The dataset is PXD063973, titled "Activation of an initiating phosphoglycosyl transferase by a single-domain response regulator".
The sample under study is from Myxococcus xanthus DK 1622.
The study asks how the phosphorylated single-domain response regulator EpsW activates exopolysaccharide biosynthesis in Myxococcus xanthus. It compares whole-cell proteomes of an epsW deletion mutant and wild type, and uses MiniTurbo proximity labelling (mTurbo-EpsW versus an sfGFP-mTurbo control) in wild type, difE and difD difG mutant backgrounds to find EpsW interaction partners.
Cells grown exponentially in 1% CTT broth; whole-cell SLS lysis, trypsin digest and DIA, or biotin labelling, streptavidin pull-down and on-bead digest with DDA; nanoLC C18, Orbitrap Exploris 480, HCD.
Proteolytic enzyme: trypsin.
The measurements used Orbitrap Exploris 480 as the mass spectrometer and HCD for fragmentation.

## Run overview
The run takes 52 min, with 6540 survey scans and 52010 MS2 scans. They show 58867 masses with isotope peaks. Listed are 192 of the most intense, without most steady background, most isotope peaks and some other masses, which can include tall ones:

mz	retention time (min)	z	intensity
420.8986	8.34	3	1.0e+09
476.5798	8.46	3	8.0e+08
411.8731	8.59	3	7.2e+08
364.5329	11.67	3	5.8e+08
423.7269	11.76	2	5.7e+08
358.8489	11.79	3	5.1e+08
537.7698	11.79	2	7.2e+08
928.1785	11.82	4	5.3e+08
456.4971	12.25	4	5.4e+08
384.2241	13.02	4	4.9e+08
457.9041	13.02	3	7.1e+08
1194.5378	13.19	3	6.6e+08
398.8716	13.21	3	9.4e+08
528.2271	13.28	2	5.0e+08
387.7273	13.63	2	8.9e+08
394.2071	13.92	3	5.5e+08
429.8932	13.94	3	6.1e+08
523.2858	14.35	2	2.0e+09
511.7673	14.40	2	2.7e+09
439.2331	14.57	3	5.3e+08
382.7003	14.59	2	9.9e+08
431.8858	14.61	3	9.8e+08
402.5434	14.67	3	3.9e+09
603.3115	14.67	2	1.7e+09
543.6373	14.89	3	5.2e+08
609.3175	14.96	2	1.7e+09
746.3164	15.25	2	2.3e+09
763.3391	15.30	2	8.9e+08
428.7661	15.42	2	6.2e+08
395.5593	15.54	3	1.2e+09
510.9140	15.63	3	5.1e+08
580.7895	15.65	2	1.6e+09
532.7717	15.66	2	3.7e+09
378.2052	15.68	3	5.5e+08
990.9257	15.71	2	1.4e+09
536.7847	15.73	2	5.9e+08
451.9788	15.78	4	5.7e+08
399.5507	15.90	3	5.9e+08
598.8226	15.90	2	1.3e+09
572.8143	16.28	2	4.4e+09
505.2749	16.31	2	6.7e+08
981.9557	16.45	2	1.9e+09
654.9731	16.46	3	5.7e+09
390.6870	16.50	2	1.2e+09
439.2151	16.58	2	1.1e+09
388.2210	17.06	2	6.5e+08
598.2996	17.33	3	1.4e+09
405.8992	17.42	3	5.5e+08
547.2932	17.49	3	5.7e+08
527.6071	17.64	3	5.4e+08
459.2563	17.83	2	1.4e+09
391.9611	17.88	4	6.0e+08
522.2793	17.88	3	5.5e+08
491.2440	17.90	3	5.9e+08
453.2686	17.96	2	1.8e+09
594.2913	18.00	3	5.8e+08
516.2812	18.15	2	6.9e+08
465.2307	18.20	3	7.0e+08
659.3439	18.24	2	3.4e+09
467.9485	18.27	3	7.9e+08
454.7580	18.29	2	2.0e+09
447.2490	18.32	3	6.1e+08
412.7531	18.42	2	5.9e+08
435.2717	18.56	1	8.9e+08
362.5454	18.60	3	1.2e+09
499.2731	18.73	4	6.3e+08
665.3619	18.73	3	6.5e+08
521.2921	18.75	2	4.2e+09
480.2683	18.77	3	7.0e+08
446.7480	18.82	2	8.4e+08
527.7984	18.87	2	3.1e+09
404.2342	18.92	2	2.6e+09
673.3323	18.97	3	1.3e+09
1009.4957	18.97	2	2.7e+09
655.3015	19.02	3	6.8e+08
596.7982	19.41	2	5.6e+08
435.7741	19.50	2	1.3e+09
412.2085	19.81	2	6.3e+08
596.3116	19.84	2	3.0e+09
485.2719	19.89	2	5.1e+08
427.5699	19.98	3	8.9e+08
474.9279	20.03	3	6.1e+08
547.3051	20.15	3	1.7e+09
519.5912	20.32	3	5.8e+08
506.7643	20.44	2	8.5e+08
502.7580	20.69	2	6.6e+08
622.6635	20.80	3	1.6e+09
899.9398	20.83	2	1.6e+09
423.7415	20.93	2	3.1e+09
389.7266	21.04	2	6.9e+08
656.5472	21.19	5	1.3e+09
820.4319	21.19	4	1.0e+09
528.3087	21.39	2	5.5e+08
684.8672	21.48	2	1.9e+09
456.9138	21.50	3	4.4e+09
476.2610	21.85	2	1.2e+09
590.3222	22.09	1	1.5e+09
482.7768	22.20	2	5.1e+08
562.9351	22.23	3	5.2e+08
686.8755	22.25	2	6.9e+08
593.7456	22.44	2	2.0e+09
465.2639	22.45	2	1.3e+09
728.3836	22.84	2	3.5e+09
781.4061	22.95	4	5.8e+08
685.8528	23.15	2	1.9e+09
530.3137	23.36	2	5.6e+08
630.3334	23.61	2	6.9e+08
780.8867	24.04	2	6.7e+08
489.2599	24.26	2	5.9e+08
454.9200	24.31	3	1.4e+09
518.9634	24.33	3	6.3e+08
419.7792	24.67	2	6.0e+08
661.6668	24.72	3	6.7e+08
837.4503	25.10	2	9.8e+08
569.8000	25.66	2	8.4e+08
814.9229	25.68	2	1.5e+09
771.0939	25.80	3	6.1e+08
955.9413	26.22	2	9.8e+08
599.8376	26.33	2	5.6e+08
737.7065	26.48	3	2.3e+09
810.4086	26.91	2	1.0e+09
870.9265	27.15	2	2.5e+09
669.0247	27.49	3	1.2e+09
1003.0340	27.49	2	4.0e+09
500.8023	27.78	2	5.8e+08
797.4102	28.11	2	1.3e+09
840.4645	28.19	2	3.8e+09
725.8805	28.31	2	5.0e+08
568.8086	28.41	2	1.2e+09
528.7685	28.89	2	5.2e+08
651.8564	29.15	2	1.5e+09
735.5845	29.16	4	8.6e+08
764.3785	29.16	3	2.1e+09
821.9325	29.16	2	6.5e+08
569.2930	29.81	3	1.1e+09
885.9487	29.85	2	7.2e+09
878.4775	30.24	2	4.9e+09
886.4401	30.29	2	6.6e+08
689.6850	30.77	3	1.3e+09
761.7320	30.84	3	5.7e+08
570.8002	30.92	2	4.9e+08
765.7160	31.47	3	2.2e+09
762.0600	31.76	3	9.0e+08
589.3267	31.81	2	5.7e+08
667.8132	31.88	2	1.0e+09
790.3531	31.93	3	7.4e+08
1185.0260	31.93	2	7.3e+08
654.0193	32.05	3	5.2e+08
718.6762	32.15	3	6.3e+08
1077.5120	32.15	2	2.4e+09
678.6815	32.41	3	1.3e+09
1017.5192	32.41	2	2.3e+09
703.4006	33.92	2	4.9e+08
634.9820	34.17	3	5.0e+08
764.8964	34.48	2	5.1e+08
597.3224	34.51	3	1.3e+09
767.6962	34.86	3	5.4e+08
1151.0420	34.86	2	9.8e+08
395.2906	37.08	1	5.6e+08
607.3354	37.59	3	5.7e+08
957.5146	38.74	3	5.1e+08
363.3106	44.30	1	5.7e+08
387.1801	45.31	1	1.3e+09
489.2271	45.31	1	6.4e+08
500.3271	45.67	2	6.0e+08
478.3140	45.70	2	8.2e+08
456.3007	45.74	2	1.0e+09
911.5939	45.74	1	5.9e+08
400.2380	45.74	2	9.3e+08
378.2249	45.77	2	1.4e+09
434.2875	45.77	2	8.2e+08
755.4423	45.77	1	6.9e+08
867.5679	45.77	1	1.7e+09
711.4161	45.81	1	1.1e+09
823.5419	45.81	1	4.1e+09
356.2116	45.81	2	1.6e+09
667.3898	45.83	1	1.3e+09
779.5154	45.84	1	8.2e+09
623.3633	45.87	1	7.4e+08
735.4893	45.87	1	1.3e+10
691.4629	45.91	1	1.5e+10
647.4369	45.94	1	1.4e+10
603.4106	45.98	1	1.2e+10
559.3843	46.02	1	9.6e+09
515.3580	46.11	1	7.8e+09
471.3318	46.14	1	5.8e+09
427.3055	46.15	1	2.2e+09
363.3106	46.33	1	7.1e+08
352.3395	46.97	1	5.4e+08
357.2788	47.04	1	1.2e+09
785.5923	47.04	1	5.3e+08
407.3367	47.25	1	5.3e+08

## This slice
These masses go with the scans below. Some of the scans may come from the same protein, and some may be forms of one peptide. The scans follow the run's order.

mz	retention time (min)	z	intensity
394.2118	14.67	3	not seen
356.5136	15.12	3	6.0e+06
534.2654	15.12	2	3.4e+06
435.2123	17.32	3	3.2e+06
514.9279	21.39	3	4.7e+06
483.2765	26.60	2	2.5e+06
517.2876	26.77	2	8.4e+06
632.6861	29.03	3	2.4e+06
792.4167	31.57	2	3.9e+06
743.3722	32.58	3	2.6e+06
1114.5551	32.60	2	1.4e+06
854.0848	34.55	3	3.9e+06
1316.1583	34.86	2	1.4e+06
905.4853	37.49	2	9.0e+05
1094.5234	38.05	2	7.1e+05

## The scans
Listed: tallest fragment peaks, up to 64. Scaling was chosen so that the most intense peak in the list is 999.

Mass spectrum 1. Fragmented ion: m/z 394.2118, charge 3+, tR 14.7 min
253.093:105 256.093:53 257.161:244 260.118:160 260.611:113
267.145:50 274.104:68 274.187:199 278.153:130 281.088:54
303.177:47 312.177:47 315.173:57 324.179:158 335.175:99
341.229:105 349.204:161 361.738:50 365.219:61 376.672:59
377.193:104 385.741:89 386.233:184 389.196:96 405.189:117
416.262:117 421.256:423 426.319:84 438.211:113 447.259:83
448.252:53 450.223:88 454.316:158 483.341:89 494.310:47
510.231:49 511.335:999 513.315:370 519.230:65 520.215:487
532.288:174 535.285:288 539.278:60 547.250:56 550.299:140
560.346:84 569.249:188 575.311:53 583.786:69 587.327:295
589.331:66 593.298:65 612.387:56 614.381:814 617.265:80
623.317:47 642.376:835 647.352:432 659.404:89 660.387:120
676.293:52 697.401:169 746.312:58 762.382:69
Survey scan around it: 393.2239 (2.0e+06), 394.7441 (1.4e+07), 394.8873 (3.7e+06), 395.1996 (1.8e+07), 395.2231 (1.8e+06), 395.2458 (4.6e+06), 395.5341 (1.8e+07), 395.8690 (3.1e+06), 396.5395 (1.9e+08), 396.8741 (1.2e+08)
Possible peptides:
- HATGAMVPAAVR | fairly confident, 90%
Assignments:
253.093:105 [?] 256.093:53 [?] 257.161:244 [y5++] 260.118:160 [?] 260.611:113 [?]
267.145:50 [?] 274.104:68 [?] 274.187:199 [y2] 278.153:130 [?] 281.088:54 [?]
303.177:47 [?] 312.177:47 [?] 315.173:57 [?] 324.179:158 [?] 335.175:99 [?]
341.229:105 [?] 349.204:161 [?] 361.738:50 [?] 365.219:61 [?] 376.672:59 [?]
377.193:104 [?] 385.741:89 [?] 386.233:184 [?] 389.196:96 [?] 405.189:117 [?]
416.262:117 [y4] 421.256:423 [?] 426.319:84 [?] 438.211:113 [b5] 447.259:83 [?]
448.252:53 [?] 450.223:88 [?] 454.316:158 [?] 483.341:89 [?] 494.310:47 [?]
510.231:49 [?] 511.335:999 [?] 513.315:370 [y5] 519.230:65 [?] 520.215:487 [?]
532.288:174 [?] 535.285:288 [?] 539.278:60 [?] 547.250:56 [?] 550.299:140 [?]
560.346:84 [?] 569.249:188 [b6] 575.311:53 [?] 583.786:69 [?] 587.327:295 [?]
589.331:66 [?] 593.298:65 [?] 612.387:56 [y6] 614.381:814 [?] 617.265:80 [?]
623.317:47 [?] 642.376:835 [?] 647.352:432 [?] 659.404:89 [?] 660.387:120 [?]
676.293:52 [?] 697.401:169 [?] 746.312:58 [?] 762.382:69 [?]
Probable second peptide in the scan: RIALGMK/2 at m/z 394.74, with y2 278.15, y3 335.18, b3 341.23, b4 454.32, b5 511.34, b6 642.38

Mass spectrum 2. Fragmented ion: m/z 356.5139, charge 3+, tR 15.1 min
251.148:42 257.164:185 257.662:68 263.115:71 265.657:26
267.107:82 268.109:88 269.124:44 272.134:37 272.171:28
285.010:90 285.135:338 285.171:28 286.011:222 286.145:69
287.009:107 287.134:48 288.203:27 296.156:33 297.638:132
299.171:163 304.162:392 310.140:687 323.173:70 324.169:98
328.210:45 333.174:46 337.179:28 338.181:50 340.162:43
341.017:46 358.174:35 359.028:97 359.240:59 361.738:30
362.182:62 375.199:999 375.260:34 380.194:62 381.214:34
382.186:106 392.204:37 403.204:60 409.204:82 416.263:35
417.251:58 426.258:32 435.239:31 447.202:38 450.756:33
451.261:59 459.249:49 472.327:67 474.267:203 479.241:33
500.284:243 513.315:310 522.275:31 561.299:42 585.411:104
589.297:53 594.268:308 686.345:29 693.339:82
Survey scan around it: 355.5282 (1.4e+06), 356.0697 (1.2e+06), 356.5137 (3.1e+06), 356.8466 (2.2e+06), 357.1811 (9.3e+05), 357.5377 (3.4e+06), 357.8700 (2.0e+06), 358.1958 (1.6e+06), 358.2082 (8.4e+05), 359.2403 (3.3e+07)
Possible peptides:
- FHPPDVAER | confident, 99%
Assignments:
251.148:42 [?] 257.164:185 [?] 257.662:68 [?] 263.115:71 [?] 265.657:26 [?]
267.107:82 [?] 268.109:88 [?] 269.124:44 [?] 272.134:37 [?] 272.171:28 [?]
285.010:90 [?] 285.135:338 [b2] 285.171:28 [?] 286.011:222 [?] 286.145:69 [y5-H2O++]
287.009:107 [?] 287.134:48 [y2-NH3] 288.203:27 [?] 296.156:33 [?] 297.638:132 [b5++]
299.171:163 [?] 304.162:392 [y2] 310.140:687 [internal PPD] 323.173:70 [?] 324.169:98 [?]
328.210:45 [?] 333.174:46 [?] 337.179:28 [?] 338.181:50 [?] 340.162:43 [?]
341.017:46 [?] 358.174:35 [y3-NH3] 359.028:97 [?] 359.240:59 [?] 361.738:30 [?]
362.182:62 [?] 375.199:999 [y3] 375.260:34 [?] 380.194:62 [?] 381.214:34 [?]
382.186:106 [b3] 392.204:37 [y7++] 403.204:60 [?] 409.204:82 [?] 416.263:35 [?]
417.251:58 [?] 426.258:32 [?] 435.239:31 [?] 447.202:38 [internal HPPD] 450.756:33 [?]
451.261:59 [?] 459.249:49 [?] 472.327:67 [?] 474.267:203 [y4] 479.241:33 [b4]
500.284:243 [?] 513.315:310 [?] 522.275:31 [?] 561.299:42 [?] 585.411:104 [?]
589.297:53 [y5] 594.268:308 [b5] 686.345:29 [y6] 693.339:82 [b6]

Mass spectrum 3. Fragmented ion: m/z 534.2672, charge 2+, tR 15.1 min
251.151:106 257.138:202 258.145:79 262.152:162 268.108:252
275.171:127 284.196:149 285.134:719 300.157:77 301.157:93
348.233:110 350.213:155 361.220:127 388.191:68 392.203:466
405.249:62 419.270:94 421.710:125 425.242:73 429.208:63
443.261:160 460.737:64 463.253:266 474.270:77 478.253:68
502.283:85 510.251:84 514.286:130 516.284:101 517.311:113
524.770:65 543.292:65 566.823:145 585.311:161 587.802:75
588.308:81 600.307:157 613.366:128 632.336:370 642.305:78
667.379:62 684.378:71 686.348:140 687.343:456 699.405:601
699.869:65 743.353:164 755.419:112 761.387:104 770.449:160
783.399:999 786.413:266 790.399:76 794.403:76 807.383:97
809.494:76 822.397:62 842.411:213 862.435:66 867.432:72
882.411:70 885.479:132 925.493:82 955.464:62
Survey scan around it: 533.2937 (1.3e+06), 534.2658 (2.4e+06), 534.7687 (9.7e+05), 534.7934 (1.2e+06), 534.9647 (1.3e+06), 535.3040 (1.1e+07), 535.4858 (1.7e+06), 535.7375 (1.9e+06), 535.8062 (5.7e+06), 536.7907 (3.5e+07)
Same neutral mass as scan 2, in a different charge state and at about the same time. The peaks in common include that scan's b2, y4, y6 and y7++.
Possible peptides:
- FHPPDVAER | confident, 98%
Assignments:
251.151:106 [?] 257.138:202 [a2] 258.145:79 [?] 262.152:162 [?] 268.108:252 [?]
275.171:127 [?] 284.196:149 [?] 285.134:719 [b2] 300.157:77 [internal VAE] 301.157:93 [?]
348.233:110 [?] 350.213:155 [?] 361.220:127 [?] 388.191:68 [?] 392.203:466 [y7++]
405.249:62 [?] 419.270:94 [?] 421.710:125 [?] 425.242:73 [?] 429.208:63 [?]
443.261:160 [?] 460.737:64 [y8++] 463.253:266 [?] 474.270:77 [y4] 478.253:68 [?]
502.283:85 [?] 510.251:84 [?] 514.286:130 [?] 516.284:101 [?] 517.311:113 [?]
524.770:65 [?] 543.292:65 [?] 566.823:145 [?] 585.311:161 [?] 587.802:75 [?]
588.308:81 [?] 600.307:157 [?] 613.366:128 [?] 632.336:370 [?] 642.305:78 [?]
667.379:62 [?] 684.378:71 [?] 686.348:140 [y6] 687.343:456 [?] 699.405:601 [?]
699.869:65 [?] 743.353:164 [?] 755.419:112 [?] 761.387:104 [?] 770.449:160 [?]
783.399:999 [y7] 786.413:266 [?] 790.399:76 [?] 794.403:76 [?] 807.383:97 [?]
809.494:76 [?] 822.397:62 [?] 842.411:213 [?] 862.435:66 [?] 867.432:72 [?]
882.411:70 [?] 885.479:132 [?] 925.493:82 [?] 955.464:62 [?]

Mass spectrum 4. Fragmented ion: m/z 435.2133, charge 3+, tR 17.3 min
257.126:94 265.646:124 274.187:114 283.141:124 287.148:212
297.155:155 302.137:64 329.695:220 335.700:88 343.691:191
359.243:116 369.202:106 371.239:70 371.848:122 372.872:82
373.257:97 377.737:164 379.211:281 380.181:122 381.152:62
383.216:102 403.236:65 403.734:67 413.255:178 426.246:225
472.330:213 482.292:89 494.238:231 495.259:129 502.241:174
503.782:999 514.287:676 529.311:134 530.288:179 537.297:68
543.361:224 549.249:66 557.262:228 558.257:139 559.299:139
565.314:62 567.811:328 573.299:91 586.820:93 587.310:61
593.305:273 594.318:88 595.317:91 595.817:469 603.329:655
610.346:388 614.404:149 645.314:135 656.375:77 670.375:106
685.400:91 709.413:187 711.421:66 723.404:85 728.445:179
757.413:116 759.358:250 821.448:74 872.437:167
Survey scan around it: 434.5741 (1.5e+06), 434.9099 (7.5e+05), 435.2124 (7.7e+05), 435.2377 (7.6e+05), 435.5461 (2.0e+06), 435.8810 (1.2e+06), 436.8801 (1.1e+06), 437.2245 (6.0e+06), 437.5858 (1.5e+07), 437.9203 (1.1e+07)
Possible peptides:
- ATQMLNDFHAR | fairly confident, 90%
Assignments:
257.126:94 [?] 265.646:124 [y4++] 274.187:114 [?] 283.141:124 [b3-H2O] 287.148:212 [?]
297.155:155 [?] 302.137:64 [?] 329.695:220 [?] 335.700:88 [?] 343.691:191 [?]
359.243:116 [?] 369.202:106 [?] 371.239:70 [?] 371.848:122 [?] 372.872:82 [?]
373.257:97 [?] 377.737:164 [?] 379.211:281 [?] 380.181:122 [y6++] 381.152:62 [?]
383.216:102 [y3] 403.236:65 [?] 403.734:67 [?] 413.255:178 [?] 426.246:225 [?]
472.330:213 [?] 482.292:89 [?] 494.238:231 [?] 495.259:129 [?] 502.241:174 [y8++]
503.782:999 [?] 514.287:676 [?] 529.311:134 [?] 530.288:179 [y4] 537.297:68 [?]
543.361:224 [?] 549.249:66 [?] 557.262:228 [y9-H2O++] 558.257:139 [?] 559.299:139 [?]
565.314:62 [?] 567.811:328 [?] 573.299:91 [?] 586.820:93 [?] 587.310:61 [?]
593.305:273 [?] 594.318:88 [?] 595.317:91 [?] 595.817:469 [?] 603.329:655 [?]
610.346:388 [?] 614.404:149 [?] 645.314:135 [y5] 656.375:77 [?] 670.375:106 [?]
685.400:91 [?] 709.413:187 [?] 711.421:66 [?] 723.404:85 [?] 728.445:179 [?]
757.413:116 [?] 759.358:250 [y6] 821.448:74 [?] 872.437:167 [y7]

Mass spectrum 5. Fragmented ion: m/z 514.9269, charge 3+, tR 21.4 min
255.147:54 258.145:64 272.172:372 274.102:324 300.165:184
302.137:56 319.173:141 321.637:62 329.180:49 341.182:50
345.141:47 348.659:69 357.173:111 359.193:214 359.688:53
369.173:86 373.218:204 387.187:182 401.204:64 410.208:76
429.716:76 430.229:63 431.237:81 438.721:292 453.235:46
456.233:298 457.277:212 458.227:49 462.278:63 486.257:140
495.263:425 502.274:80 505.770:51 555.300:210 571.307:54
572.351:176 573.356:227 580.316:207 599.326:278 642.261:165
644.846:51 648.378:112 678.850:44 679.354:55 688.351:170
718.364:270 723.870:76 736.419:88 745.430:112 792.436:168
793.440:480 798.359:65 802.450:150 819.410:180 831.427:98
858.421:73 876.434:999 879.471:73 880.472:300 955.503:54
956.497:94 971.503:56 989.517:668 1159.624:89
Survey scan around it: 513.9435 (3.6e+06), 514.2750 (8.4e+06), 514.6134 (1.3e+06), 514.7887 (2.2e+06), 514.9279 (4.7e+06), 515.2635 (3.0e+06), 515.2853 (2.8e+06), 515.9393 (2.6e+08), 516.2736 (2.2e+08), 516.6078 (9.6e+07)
Possible peptides:
- FGHGQDVGPSVLMAK | fairly confident, 90%
Assignments:
255.147:54 [?] 258.145:64 [?] 272.172:372 [?] 274.102:324 [?] 300.165:184 [?]
302.137:56 [?] 319.173:141 [?] 321.637:62 [b6++] 329.180:49 [?] 341.182:50 [?]
345.141:47 [?] 348.659:69 [?] 357.173:111 [?] 359.193:214 [?] 359.688:53 [?]
369.173:86 [?] 373.218:204 [y7++] 387.187:182 [?] 401.204:64 [?] 410.208:76 [?]
429.716:76 [?] 430.229:63 [?] 431.237:81 [?] 438.721:292 [?] 453.235:46 [?]
456.233:298 [?] 457.277:212 [?] 458.227:49 [?] 462.278:63 [y4] 486.257:140 [?]
495.263:425 [?] 502.274:80 [?] 505.770:51 [?] 555.300:210 [?] 571.307:54 [?]
572.351:176 [?] 573.356:227 [?] 580.316:207 [?] 599.326:278 [?] 642.261:165 [b6]
644.846:51 [?] 648.378:112 [y6] 678.850:44 [?] 679.354:55 [?] 688.351:170 [?]
718.364:270 [?] 723.870:76 [?] 736.419:88 [?] 745.430:112 [y7] 792.436:168 [?]
793.440:480 [?] 798.359:65 [b8] 802.450:150 [y8] 819.410:180 [?] 831.427:98 [?]
858.421:73 [?] 876.434:999 [?] 879.471:73 [?] 880.472:300 [?] 955.503:54 [?]
956.497:94 [?] 971.503:56 [?] 989.517:668 [?] 1159.624:89 [?]

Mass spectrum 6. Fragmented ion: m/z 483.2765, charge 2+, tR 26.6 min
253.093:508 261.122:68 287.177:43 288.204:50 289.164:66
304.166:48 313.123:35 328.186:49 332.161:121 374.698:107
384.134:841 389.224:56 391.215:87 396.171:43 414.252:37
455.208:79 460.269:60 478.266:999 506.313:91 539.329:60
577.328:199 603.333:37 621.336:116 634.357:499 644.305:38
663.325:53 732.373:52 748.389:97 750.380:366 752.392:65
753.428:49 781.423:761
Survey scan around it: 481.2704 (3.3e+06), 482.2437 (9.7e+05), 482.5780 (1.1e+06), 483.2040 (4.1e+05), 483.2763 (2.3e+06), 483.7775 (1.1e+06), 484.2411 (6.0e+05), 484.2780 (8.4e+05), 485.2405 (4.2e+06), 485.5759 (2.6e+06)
Possible peptides:
- ALFGVPYAK | confident, 99%
Assignments:
253.093:508 [?] 261.122:68 [internal PY] 287.177:43 [?] 288.204:50 [?] 289.164:66 [?]
304.166:48 [internal FGV] 313.123:35 [?] 328.186:49 [?] 332.161:121 [internal PYA] 374.698:107 [?]
384.134:841 [?] 389.224:56 [b4] 391.215:87 [y7++] 396.171:43 [?] 414.252:37 [?]
455.208:79 [?] 460.269:60 [?] 478.266:999 [y4] 506.313:91 [?] 539.329:60 [?]
577.328:199 [y5] 603.333:37 [?] 621.336:116 [?] 634.357:499 [y6] 644.305:38 [?]
663.325:53 [?] 732.373:52 [?] 748.389:97 [b7] 750.380:366 [?] 752.392:65 [?]
753.428:49 [?] 781.423:761 [y7]

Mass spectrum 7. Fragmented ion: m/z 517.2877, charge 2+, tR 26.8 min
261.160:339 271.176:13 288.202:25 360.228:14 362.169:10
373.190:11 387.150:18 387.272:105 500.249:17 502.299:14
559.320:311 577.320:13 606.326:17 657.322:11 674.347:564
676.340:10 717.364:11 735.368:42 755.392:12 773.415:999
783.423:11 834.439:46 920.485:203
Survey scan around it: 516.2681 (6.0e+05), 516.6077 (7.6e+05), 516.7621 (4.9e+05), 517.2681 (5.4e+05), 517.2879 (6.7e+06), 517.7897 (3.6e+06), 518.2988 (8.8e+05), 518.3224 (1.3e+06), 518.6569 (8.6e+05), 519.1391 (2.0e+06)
Possible peptides:
- LFVDGDVLR | confident, 99%
Assignments:
261.160:339 [b2] 271.176:13 [y2-NH3] 288.202:25 [y2] 360.228:14 [b3] 362.169:10 [internal FVD]
373.190:11 [?] 387.150:18 [internal VDGD] 387.272:105 [y3] 500.249:17 [?] 502.299:14 [y4]
559.320:311 [y5] 577.320:13 [?] 606.326:17 [?] 657.322:11 [y6-NH3] 674.347:564 [y6]
676.340:10 [?] 717.364:11 [?] 735.368:42 [?] 755.392:12 [?] 773.415:999 [y7]
783.423:11 [?] 834.439:46 [?] 920.485:203 [y8]

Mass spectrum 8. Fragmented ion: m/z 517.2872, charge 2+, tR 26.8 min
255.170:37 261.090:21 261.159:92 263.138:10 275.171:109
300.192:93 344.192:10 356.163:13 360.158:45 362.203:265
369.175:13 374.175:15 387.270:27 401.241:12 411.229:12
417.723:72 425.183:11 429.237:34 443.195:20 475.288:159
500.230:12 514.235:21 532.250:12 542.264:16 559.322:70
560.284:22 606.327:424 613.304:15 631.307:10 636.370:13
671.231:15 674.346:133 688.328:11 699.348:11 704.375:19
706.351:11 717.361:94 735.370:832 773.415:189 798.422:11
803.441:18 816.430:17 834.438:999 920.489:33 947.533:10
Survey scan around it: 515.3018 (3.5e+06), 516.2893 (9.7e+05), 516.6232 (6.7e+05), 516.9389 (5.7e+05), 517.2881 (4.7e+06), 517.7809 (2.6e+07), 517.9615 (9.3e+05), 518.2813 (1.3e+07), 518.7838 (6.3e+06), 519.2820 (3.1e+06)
Same precursor as scan 7 and at about the same time. The peaks in common include scan 7's b2, y3, y5, y6, y7 and y8.
Possible peptides:
- LFVDGDVLR | fairly confident, 90%
Assignments:
255.170:37 [?] 261.090:21 [?] 261.159:92 [b2] 263.138:10 [?] 275.171:109 [?]
300.192:93 [?] 344.192:10 [?] 356.163:13 [?] 360.158:45 [?] 362.203:265 [?]
369.175:13 [?] 374.175:15 [?] 387.270:27 [y3] 401.241:12 [?] 411.229:12 [?]
417.723:72 [?] 425.183:11 [?] 429.237:34 [?] 443.195:20 [?] 475.288:159 [?]
500.230:12 [?] 514.235:21 [?] 532.250:12 [?] 542.264:16 [?] 559.322:70 [y5]
560.284:22 [?] 606.327:424 [?] 613.304:15 [?] 631.307:10 [?] 636.370:13 [?]
671.231:15 [?] 674.346:133 [y6] 688.328:11 [?] 699.348:11 [?] 704.375:19 [?]
706.351:11 [?] 717.361:94 [?] 735.370:832 [?] 773.415:189 [y7] 798.422:11 [?]
803.441:18 [?] 816.430:17 [?] 834.438:999 [?] 920.489:33 [y8] 947.533:10 [?]
Probable second peptide in the scan: SLVEMLSAGK/2 at m/z 517.78, with y3 275.17, b3 300.19, y4 362.20, b4 429.24, y5 475.29, y6 606.33, y7 735.37, y8 834.44

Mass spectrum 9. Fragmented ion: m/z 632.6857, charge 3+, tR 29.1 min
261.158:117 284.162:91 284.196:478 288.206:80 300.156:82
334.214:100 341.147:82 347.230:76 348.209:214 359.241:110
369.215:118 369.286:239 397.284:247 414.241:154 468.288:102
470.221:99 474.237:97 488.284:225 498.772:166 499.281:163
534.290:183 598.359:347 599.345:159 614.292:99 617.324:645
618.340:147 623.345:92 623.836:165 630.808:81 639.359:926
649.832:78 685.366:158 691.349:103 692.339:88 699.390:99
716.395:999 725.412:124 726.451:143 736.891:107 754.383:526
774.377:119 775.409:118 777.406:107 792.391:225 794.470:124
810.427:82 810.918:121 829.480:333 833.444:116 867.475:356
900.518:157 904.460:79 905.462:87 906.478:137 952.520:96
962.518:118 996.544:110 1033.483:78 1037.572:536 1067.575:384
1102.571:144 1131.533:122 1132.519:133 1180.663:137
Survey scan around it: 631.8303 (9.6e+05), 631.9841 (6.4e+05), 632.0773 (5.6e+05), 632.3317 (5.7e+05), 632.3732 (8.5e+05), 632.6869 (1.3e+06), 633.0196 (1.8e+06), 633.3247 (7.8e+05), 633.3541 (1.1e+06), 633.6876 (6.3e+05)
Possible peptides:
- LAKGEVPVSDAIVEEALR | confident, 99%
Assignments:
261.158:117 [?] 284.162:91 [internal PVS] 284.196:478 [?] 288.206:80 [y2] 300.156:82 [y5-H2O++]
334.214:100 [?] 341.147:82 [?] 347.230:76 [?] 348.209:214 [b7++] 359.241:110 [y3]
369.215:118 [?] 369.286:239 [?] 397.284:247 [?] 414.241:154 [?] 468.288:102 [?]
470.221:99 [?] 474.237:97 [?] 488.284:225 [y4] 498.772:166 [b10++] 499.281:163 [b5]
534.290:183 [b11++] 598.359:347 [b6] 599.345:159 [?] 614.292:99 [?] 617.324:645 [y5]
618.340:147 [?] 623.345:92 [?] 623.836:165 [?] 630.808:81 [?] 639.359:926 [?]
649.832:78 [?] 685.366:158 [?] 691.349:103 [?] 692.339:88 [?] 699.390:99 [y13++]
716.395:999 [y6] 725.412:124 [?] 726.451:143 [?] 736.891:107 [?] 754.383:526 [?]
774.377:119 [?] 775.409:118 [?] 777.406:107 [?] 792.391:225 [?] 794.470:124 [b8]
810.427:82 [?] 810.918:121 [?] 829.480:333 [y7] 833.444:116 [?] 867.475:356 [?]
900.518:157 [y8] 904.460:79 [?] 905.462:87 [?] 906.478:137 [?] 952.520:96 [?]
962.518:118 [?] 996.544:110 [b10] 1033.483:78 [?] 1037.572:536 [?] 1067.575:384 [b11]
1102.571:144 [y10] 1131.533:122 [?] 1132.519:133 [?] 1180.663:137 [b12]
Probable second peptide in the scan: LLGLIDPQAPAR/2 at m/z 632.38, with b3 284.20, b4 397.28, y6 639.36, y7 754.38, y8 867.48, y10 1037.57

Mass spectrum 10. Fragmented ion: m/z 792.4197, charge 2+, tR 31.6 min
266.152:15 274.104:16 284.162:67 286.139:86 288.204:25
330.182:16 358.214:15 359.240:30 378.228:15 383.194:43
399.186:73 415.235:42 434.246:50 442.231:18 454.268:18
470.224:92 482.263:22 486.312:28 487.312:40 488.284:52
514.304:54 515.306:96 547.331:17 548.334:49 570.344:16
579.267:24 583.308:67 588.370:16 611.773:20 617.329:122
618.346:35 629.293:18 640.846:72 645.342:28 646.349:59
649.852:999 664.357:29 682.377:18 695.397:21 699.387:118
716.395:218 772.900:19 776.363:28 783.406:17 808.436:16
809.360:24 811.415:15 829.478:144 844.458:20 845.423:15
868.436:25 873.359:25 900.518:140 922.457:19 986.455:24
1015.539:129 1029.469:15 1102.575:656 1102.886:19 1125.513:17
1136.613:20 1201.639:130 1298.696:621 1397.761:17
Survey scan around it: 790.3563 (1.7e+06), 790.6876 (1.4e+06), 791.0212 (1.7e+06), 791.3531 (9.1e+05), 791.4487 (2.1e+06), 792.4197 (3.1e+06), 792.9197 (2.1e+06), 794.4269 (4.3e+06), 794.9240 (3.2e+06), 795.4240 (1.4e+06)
Compared with scan 9, the neutral mass is about 312.21 Da lighter. The peaks in common include that scan's y3, y4, y5, y6, y7, y8, y10 and y13++. Moved by the same mass: scan 9's b8 to 482.26 (b5 here), b12 to 868.44 (b9 here).
Possible peptides:
- GEVPVSDAIVEEALR | confident, 99%
Assignments:
266.152:15 [internal PVS-H2O] 274.104:16 [internal SDA] 284.162:67 [internal PVS] 286.139:86 [b3] 288.204:25 [y2]
330.182:16 [?] 358.214:15 [?] 359.240:30 [y3] 378.228:15 [?] 383.194:43 [b4]
399.186:73 [internal PVSD] 415.235:42 [y7++] 434.246:50 [?] 442.231:18 [?] 454.268:18 [a5]
470.224:92 [internal PVSDA] 482.263:22 [b5] 486.312:28 [?] 487.312:40 [?] 488.284:52 [y4]
514.304:54 [?] 515.306:96 [?] 547.331:17 [?] 548.334:49 [?] 570.344:16 [?]
579.267:24 [?] 583.308:67 [internal PVSDAI] 588.370:16 [?] 611.773:20 [?] 617.329:122 [y5]
618.346:35 [?] 629.293:18 [?] 640.846:72 [y12-H2O++] 645.342:28 [?] 646.349:59 [?]
649.852:999 [y12++] 664.357:29 [?] 682.377:18 [?] 695.397:21 [?] 699.387:118 [y13++]
716.395:218 [y6] 772.900:19 [?] 776.363:28 [?] 783.406:17 [p-H2O++] 808.436:16 [?]
809.360:24 [?] 811.415:15 [?] 829.478:144 [y7] 844.458:20 [?] 845.423:15 [?]
868.436:25 [b9] 873.359:25 [?] 900.518:140 [y8] 922.457:19 [?] 986.455:24 [?]
1015.539:129 [y9] 1029.469:15 [?] 1102.575:656 [y10] 1102.886:19 [?] 1125.513:17 [?]
1136.613:20 [?] 1201.639:130 [y11] 1298.696:621 [y12] 1397.761:17 [y13]

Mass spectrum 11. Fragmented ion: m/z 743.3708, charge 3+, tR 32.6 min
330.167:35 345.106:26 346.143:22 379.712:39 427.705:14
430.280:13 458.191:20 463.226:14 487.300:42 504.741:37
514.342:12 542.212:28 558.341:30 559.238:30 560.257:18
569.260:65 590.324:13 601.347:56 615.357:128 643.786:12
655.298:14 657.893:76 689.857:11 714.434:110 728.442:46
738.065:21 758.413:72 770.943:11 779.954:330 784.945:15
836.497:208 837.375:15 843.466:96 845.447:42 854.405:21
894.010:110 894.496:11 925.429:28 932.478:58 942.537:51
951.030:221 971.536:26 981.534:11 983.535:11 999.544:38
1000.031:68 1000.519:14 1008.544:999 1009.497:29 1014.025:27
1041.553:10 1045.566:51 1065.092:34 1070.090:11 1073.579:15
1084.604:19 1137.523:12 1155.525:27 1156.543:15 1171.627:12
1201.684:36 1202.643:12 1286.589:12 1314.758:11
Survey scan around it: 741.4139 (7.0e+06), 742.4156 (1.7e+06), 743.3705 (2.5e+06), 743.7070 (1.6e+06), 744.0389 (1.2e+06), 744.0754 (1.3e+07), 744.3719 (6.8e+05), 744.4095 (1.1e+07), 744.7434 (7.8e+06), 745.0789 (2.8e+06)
Possible peptides:
- QPNTVENAATEMVDLGAGGVVR | fairly confident, 90%
Assignments:
330.167:35 [?] 345.106:26 [?] 346.143:22 [?] 379.712:39 [?] 427.705:14 [?]
430.280:13 [y4] 458.191:20 [?] 463.226:14 [?] 487.300:42 [y5] 504.741:37 [?]
514.342:12 [?] 542.212:28 [?] 558.341:30 [y6] 559.238:30 [?] 560.257:18 [?]
569.260:65 [?] 590.324:13 [?] 601.347:56 [?] 615.357:128 [y7] 643.786:12 [?]
655.298:14 [?] 657.893:76 [?] 689.857:11 [?] 714.434:110 [?] 728.442:46 [y8]
738.065:21 [?] 758.413:72 [?] 770.943:11 [?] 779.954:330 [?] 784.945:15 [?]
836.497:208 [?] 837.375:15 [b8-NH3] 843.466:96 [y9] 845.447:42 [?] 854.405:21 [b8]
894.010:110 [?] 894.496:11 [?] 925.429:28 [b9] 932.478:58 [?] 942.537:51 [y10]
951.030:221 [?] 971.536:26 [?] 981.534:11 [?] 983.535:11 [?] 999.544:38 [?]
1000.031:68 [?] 1000.519:14 [?] 1008.544:999 [?] 1009.497:29 [?] 1014.025:27 [?]
1041.553:10 [?] 1045.566:51 [?] 1065.092:34 [?] 1070.090:11 [?] 1073.579:15 [y11]
1084.604:19 [?] 1137.523:12 [b11-H2O] 1155.525:27 [b11] 1156.543:15 [?] 1171.627:12 [?]
1201.684:36 [?] 1202.643:12 [y12] 1286.589:12 [b12] 1314.758:11 [?]

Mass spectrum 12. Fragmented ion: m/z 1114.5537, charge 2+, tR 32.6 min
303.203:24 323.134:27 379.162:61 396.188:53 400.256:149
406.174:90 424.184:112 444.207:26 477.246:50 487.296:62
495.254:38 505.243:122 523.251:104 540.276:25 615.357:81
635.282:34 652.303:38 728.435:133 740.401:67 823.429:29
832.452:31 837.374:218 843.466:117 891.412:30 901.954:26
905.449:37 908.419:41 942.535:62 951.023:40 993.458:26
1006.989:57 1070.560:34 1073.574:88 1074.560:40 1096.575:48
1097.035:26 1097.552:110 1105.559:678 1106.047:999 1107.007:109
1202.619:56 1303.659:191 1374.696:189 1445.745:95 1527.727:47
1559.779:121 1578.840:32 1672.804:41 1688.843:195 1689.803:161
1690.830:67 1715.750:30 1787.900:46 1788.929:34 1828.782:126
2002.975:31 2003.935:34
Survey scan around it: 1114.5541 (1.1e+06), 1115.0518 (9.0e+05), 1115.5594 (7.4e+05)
Same neutral mass as scan 11, at another charge and at about the same time. The peaks in common include scan 11's y5, y7, y8, y9, y10, y11 and y12.
Possible peptides:
- QPNTVENAATEMVDLGAGGVVR | confident, 99%
Assignments:
303.203:24 [?] 323.134:27 [b3-NH3] 379.162:61 [?] 396.188:53 [?] 400.256:149 [?]
406.174:90 [?] 424.184:112 [b4-NH3] 444.207:26 [internal NTVE] 477.246:50 [?] 487.296:62 [y5]
495.254:38 [?] 505.243:122 [?] 523.251:104 [b5-NH3] 540.276:25 [b5] 615.357:81 [y7]
635.282:34 [?] 652.303:38 [b6-NH3] 728.435:133 [y8] 740.401:67 [?] 823.429:29 [?]
832.452:31 [?] 837.374:218 [b8-NH3] 843.466:117 [y9] 891.412:30 [?] 901.954:26 [?]
905.449:37 [?] 908.419:41 [b9-NH3] 942.535:62 [y10] 951.023:40 [?] 993.458:26 [?]
1006.989:57 [?] 1070.560:34 [?] 1073.574:88 [y11] 1074.560:40 [?] 1096.575:48 [?]
1097.035:26 [?] 1097.552:110 [?] 1105.559:678 [p-H2O++] 1106.047:999 [p-NH3++] 1107.007:109 [?]
1202.619:56 [y12] 1303.659:191 [y13] 1374.696:189 [y14] 1445.745:95 [y15] 1527.727:47 [?]
1559.779:121 [y16] 1578.840:32 [?] 1672.804:41 [?] 1688.843:195 [y17] 1689.803:161 [?]
1690.830:67 [?] 1715.750:30 [?] 1787.900:46 [y18] 1788.929:34 [?] 1828.782:126 [?]
2002.975:31 [y20] 2003.935:34 [?]

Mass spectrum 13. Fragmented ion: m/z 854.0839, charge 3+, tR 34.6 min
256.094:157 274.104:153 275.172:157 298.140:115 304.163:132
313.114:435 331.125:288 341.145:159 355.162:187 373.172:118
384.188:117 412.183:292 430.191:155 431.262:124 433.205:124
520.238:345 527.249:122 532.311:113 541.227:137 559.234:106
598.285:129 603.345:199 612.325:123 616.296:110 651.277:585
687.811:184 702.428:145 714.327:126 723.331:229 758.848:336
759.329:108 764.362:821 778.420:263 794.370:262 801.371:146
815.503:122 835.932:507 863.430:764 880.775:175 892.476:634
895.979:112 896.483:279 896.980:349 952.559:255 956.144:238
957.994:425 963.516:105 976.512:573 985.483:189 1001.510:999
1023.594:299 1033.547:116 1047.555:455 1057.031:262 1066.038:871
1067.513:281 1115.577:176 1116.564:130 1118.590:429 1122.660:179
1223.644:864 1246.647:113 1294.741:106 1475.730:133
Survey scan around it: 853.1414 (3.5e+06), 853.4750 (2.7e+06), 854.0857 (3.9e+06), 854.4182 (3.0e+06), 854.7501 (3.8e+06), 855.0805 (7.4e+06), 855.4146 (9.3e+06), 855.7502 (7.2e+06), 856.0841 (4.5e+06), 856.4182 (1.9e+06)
Possible peptides:
- GDASVESMLDTC[Carbamidomethyl]TAVAHLVATGVQK | confident, 99%
Assignments:
256.094:157 [internal DAS-H2O] 274.104:153 [internal DAS] 275.172:157 [y2] 298.140:115 [?] 304.163:132 [?]
313.114:435 [b4-H2O] 331.125:288 [b4] 341.145:159 [?] 355.162:187 [?] 373.172:118 [internal DASV]
384.188:117 [?] 412.183:292 [b5-H2O] 430.191:155 [b5] 431.262:124 [y4] 433.205:124 [?]
520.238:345 [?] 527.249:122 [?] 532.311:113 [y5] 541.227:137 [b6-H2O] 559.234:106 [b6]
598.285:129 [?] 603.345:199 [y6] 612.325:123 [?] 616.296:110 [?] 651.277:585 [?]
687.811:184 [?] 702.428:145 [y7] 714.327:126 [?] 723.331:229 [?] 758.848:336 [?]
759.329:108 [?] 764.362:821 [?] 778.420:263 [y15++] 794.370:262 [?] 801.371:146 [?]
815.503:122 [y8] 835.932:507 [y16++] 863.430:764 [?] 880.775:175 [?] 892.476:634 [y17++]
895.979:112 [?] 896.483:279 [?] 896.980:349 [?] 952.559:255 [y9] 956.144:238 [?]
957.994:425 [y18++] 963.516:105 [?] 976.512:573 [?] 985.483:189 [?] 1001.510:999 [y19++]
1023.594:299 [y10] 1033.547:116 [?] 1047.555:455 [?] 1057.031:262 [y20-H2O++] 1066.038:871 [y20++]
1067.513:281 [?] 1115.577:176 [y21++] 1116.564:130 [?] 1118.590:429 [?] 1122.660:179 [y11]
1223.644:864 [?] 1246.647:113 [?] 1294.741:106 [y13] 1475.730:133 [?]

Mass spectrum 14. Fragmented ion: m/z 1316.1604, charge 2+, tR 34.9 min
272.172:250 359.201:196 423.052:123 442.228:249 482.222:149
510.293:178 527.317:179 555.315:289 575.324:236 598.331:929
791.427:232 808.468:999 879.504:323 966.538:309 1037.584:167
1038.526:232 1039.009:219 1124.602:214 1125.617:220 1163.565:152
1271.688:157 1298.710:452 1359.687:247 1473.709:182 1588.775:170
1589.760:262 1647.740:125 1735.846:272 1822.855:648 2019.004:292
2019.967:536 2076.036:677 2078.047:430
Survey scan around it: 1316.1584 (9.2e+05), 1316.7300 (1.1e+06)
Possible peptides:
- LLDNVGPVSFDDSFSASAPLPAASPR picked at isotope +1 | confident, 99%
Assignments:
272.172:250 [y2] 359.201:196 [y3] 423.052:123 [?] 442.228:249 [internal LDNV] 482.222:149 [?]
510.293:178 [?] 527.317:179 [a5] 555.315:289 [b5] 575.324:236 [?] 598.331:929 [y6]
791.427:232 [b8-NH3] 808.468:999 [b8] 879.504:323 [y9] 966.538:309 [y10] 1037.584:167 [y11]
1038.526:232 [y21++] 1039.009:219 [?] 1124.602:214 [y12] 1125.617:220 [?] 1163.565:152 [?]
1271.688:157 [y13] 1298.710:452 [?] 1359.687:247 [?] 1473.709:182 [y15] 1588.775:170 [y16]
1589.760:262 [?] 1647.740:125 [b16-NH3] 1735.846:272 [y17] 1822.855:648 [b18] 2019.004:292 [y20]
2019.967:536 [?] 2076.036:677 [y21] 2078.047:430 [?]

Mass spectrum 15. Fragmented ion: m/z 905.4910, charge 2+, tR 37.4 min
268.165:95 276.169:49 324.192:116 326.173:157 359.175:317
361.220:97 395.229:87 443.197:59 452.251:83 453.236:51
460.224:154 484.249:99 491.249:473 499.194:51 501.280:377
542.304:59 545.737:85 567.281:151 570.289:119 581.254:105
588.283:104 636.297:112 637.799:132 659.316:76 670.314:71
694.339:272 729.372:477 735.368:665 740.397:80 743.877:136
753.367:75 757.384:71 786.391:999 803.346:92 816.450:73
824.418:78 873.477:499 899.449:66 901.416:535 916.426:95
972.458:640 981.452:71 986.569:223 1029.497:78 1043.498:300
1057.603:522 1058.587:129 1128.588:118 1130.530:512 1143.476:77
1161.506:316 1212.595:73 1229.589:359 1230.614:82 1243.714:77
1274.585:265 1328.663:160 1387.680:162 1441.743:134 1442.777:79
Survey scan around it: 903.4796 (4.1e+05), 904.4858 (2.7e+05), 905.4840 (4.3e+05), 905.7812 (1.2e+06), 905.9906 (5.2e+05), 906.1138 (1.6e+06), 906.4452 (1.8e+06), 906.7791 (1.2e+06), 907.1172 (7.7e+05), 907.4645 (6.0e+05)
Possible peptides:
- [Gln->pyro-Glu]-QLVAGDSVALGENVLSVR | confident, 99%
Assignments:
268.165:95 [?] 276.169:49 [?] 324.192:116 [b3] 326.173:157 [?] 359.175:317 [?]
361.220:97 [y3] 395.229:87 [b4] 443.197:59 [?] 452.251:83 [b5] 453.236:51 [?]
460.224:154 [?] 484.249:99 [?] 491.249:473 [?] 499.194:51 [?] 501.280:377 [?]
542.304:59 [?] 545.737:85 [?] 567.281:151 [b6] 570.289:119 [?] 581.254:105 [?]
588.283:104 [?] 636.297:112 [b7-H2O] 637.799:132 [?] 659.316:76 [?] 670.314:71 [?]
694.339:272 [?] 729.372:477 [?] 735.368:665 [b8-H2O] 740.397:80 [?] 743.877:136 [?]
753.367:75 [b8] 757.384:71 [?] 786.391:999 [?] 803.346:92 [?] 816.450:73 [y7]
824.418:78 [b9] 873.477:499 [y8] 899.449:66 [?] 901.416:535 [?] 916.426:95 [?]
972.458:640 [?] 981.452:71 [?] 986.569:223 [y9] 1029.497:78 [?] 1043.498:300 [?]
1057.603:522 [y10] 1058.587:129 [?] 1128.588:118 [?] 1130.530:512 [?] 1143.476:77 [?]
1161.506:316 [?] 1212.595:73 [?] 1229.589:359 [?] 1230.614:82 [?] 1243.714:77 [y12]
1274.585:265 [?] 1328.663:160 [?] 1387.680:162 [?] 1441.743:134 [?] 1442.777:79 [?]

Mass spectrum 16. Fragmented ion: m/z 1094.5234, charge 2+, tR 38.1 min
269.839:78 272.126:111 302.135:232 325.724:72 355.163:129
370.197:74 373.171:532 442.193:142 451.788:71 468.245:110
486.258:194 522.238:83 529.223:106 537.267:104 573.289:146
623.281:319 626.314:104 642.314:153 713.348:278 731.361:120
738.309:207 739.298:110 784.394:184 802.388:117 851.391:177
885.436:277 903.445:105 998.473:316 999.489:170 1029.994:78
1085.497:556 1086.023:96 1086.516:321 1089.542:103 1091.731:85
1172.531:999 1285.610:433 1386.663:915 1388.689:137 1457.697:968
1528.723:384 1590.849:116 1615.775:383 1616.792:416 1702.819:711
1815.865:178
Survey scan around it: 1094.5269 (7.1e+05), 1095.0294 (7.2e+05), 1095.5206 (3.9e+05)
Possible peptides:
- TAEALSSAATLSSFLDTTMDR | confident, 99%
Assignments:
269.839:78 [?] 272.126:111 [internal AEA] 302.135:232 [b3] 325.724:72 [?] 355.163:129 [b4-H2O]
370.197:74 [?] 373.171:532 [b4] 442.193:142 [?] 451.788:71 [?] 468.245:110 [b5-H2O]
486.258:194 [b5] 522.238:83 [y4] 529.223:106 [?] 537.267:104 [?] 573.289:146 [b6]
623.281:319 [y5] 626.314:104 [?] 642.314:153 [b7-H2O] 713.348:278 [b8-H2O] 731.361:120 [b8]
738.309:207 [y6] 739.298:110 [?] 784.394:184 [b9-H2O] 802.388:117 [b9] 851.391:177 [y7]
885.436:277 [b10-H2O] 903.445:105 [b10] 998.473:316 [y8] 999.489:170 [y19-H2O++] 1029.994:78 [?]
1085.497:556 [y9] 1086.023:96 [p-NH3++] 1086.516:321 [?] 1089.542:103 [?] 1091.731:85 [?]
1172.531:999 [y10] 1285.610:433 [y11] 1386.663:915 [y12] 1388.689:137 [?] 1457.697:968 [y13]
1528.723:384 [y14] 1590.849:116 [?] 1615.775:383 [y15] 1616.792:416 [y15 M+1] 1702.819:711 [y16]
1815.865:178 [y17]

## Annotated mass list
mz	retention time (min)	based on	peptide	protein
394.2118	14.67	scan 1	HATGAMVPAAVR	FHA/GAF domain protein (Q1CY30)
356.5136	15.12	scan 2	FHPPDVAER	FHA/GAF domain protein (Q1CY30)
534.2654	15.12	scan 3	FHPPDVAER	FHA/GAF domain protein (Q1CY30)
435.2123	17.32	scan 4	ATQMLNDFHAR	FHA/GAF domain protein (Q1CY30)
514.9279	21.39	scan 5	FGHGQDVGPSVLMAK	FHA/GAF domain protein (Q1CY30)
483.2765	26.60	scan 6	ALFGVPYAK	FHA/GAF domain protein (Q1CY30)
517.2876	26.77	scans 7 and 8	LFVDGDVLR	FHA/GAF domain protein (Q1CY30)
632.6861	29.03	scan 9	LAKGEVPVSDAIVEEALR	FHA/GAF domain protein (Q1CY30)
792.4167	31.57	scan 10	GEVPVSDAIVEEALR	FHA/GAF domain protein (Q1CY30)
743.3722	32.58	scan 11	QPNTVENAATEMVDLGAGGVVR	FHA/GAF domain protein (Q1CY30)
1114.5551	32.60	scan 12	QPNTVENAATEMVDLGAGGVVR	FHA/GAF domain protein (Q1CY30)
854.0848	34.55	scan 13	GDASVESMLDTC[Carbamidomethyl]TAVAHLVATGVQK	FHA/GAF domain protein (Q1CY30)
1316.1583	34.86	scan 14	LLDNVGPVSFDDSFSASAPLPAASPR picked at isotope +1	FHA/GAF domain protein (Q1CY30)
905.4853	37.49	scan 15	[Gln->pyro-Glu]-QLVAGDSVALGENVLSVR	FHA/GAF domain protein (Q1CY30)
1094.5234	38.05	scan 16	TAEALSSAATLSSFLDTTMDR	FHA/GAF domain protein (Q1CY30)

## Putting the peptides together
- Scans 1, 2, 3, 4, 5, 6, 7, 8, 9, 10, 11, 12, 13, 14, 15 and 16: 13 peptides of FHA/GAF domain protein (MXAN_6571, Q1CY30). These scans cover residues 47-55, 77-131, 141-166, 178-198, 214-225, 230-247, 300-324, 344-352, 394-404 and 426-434 of its 561 residues.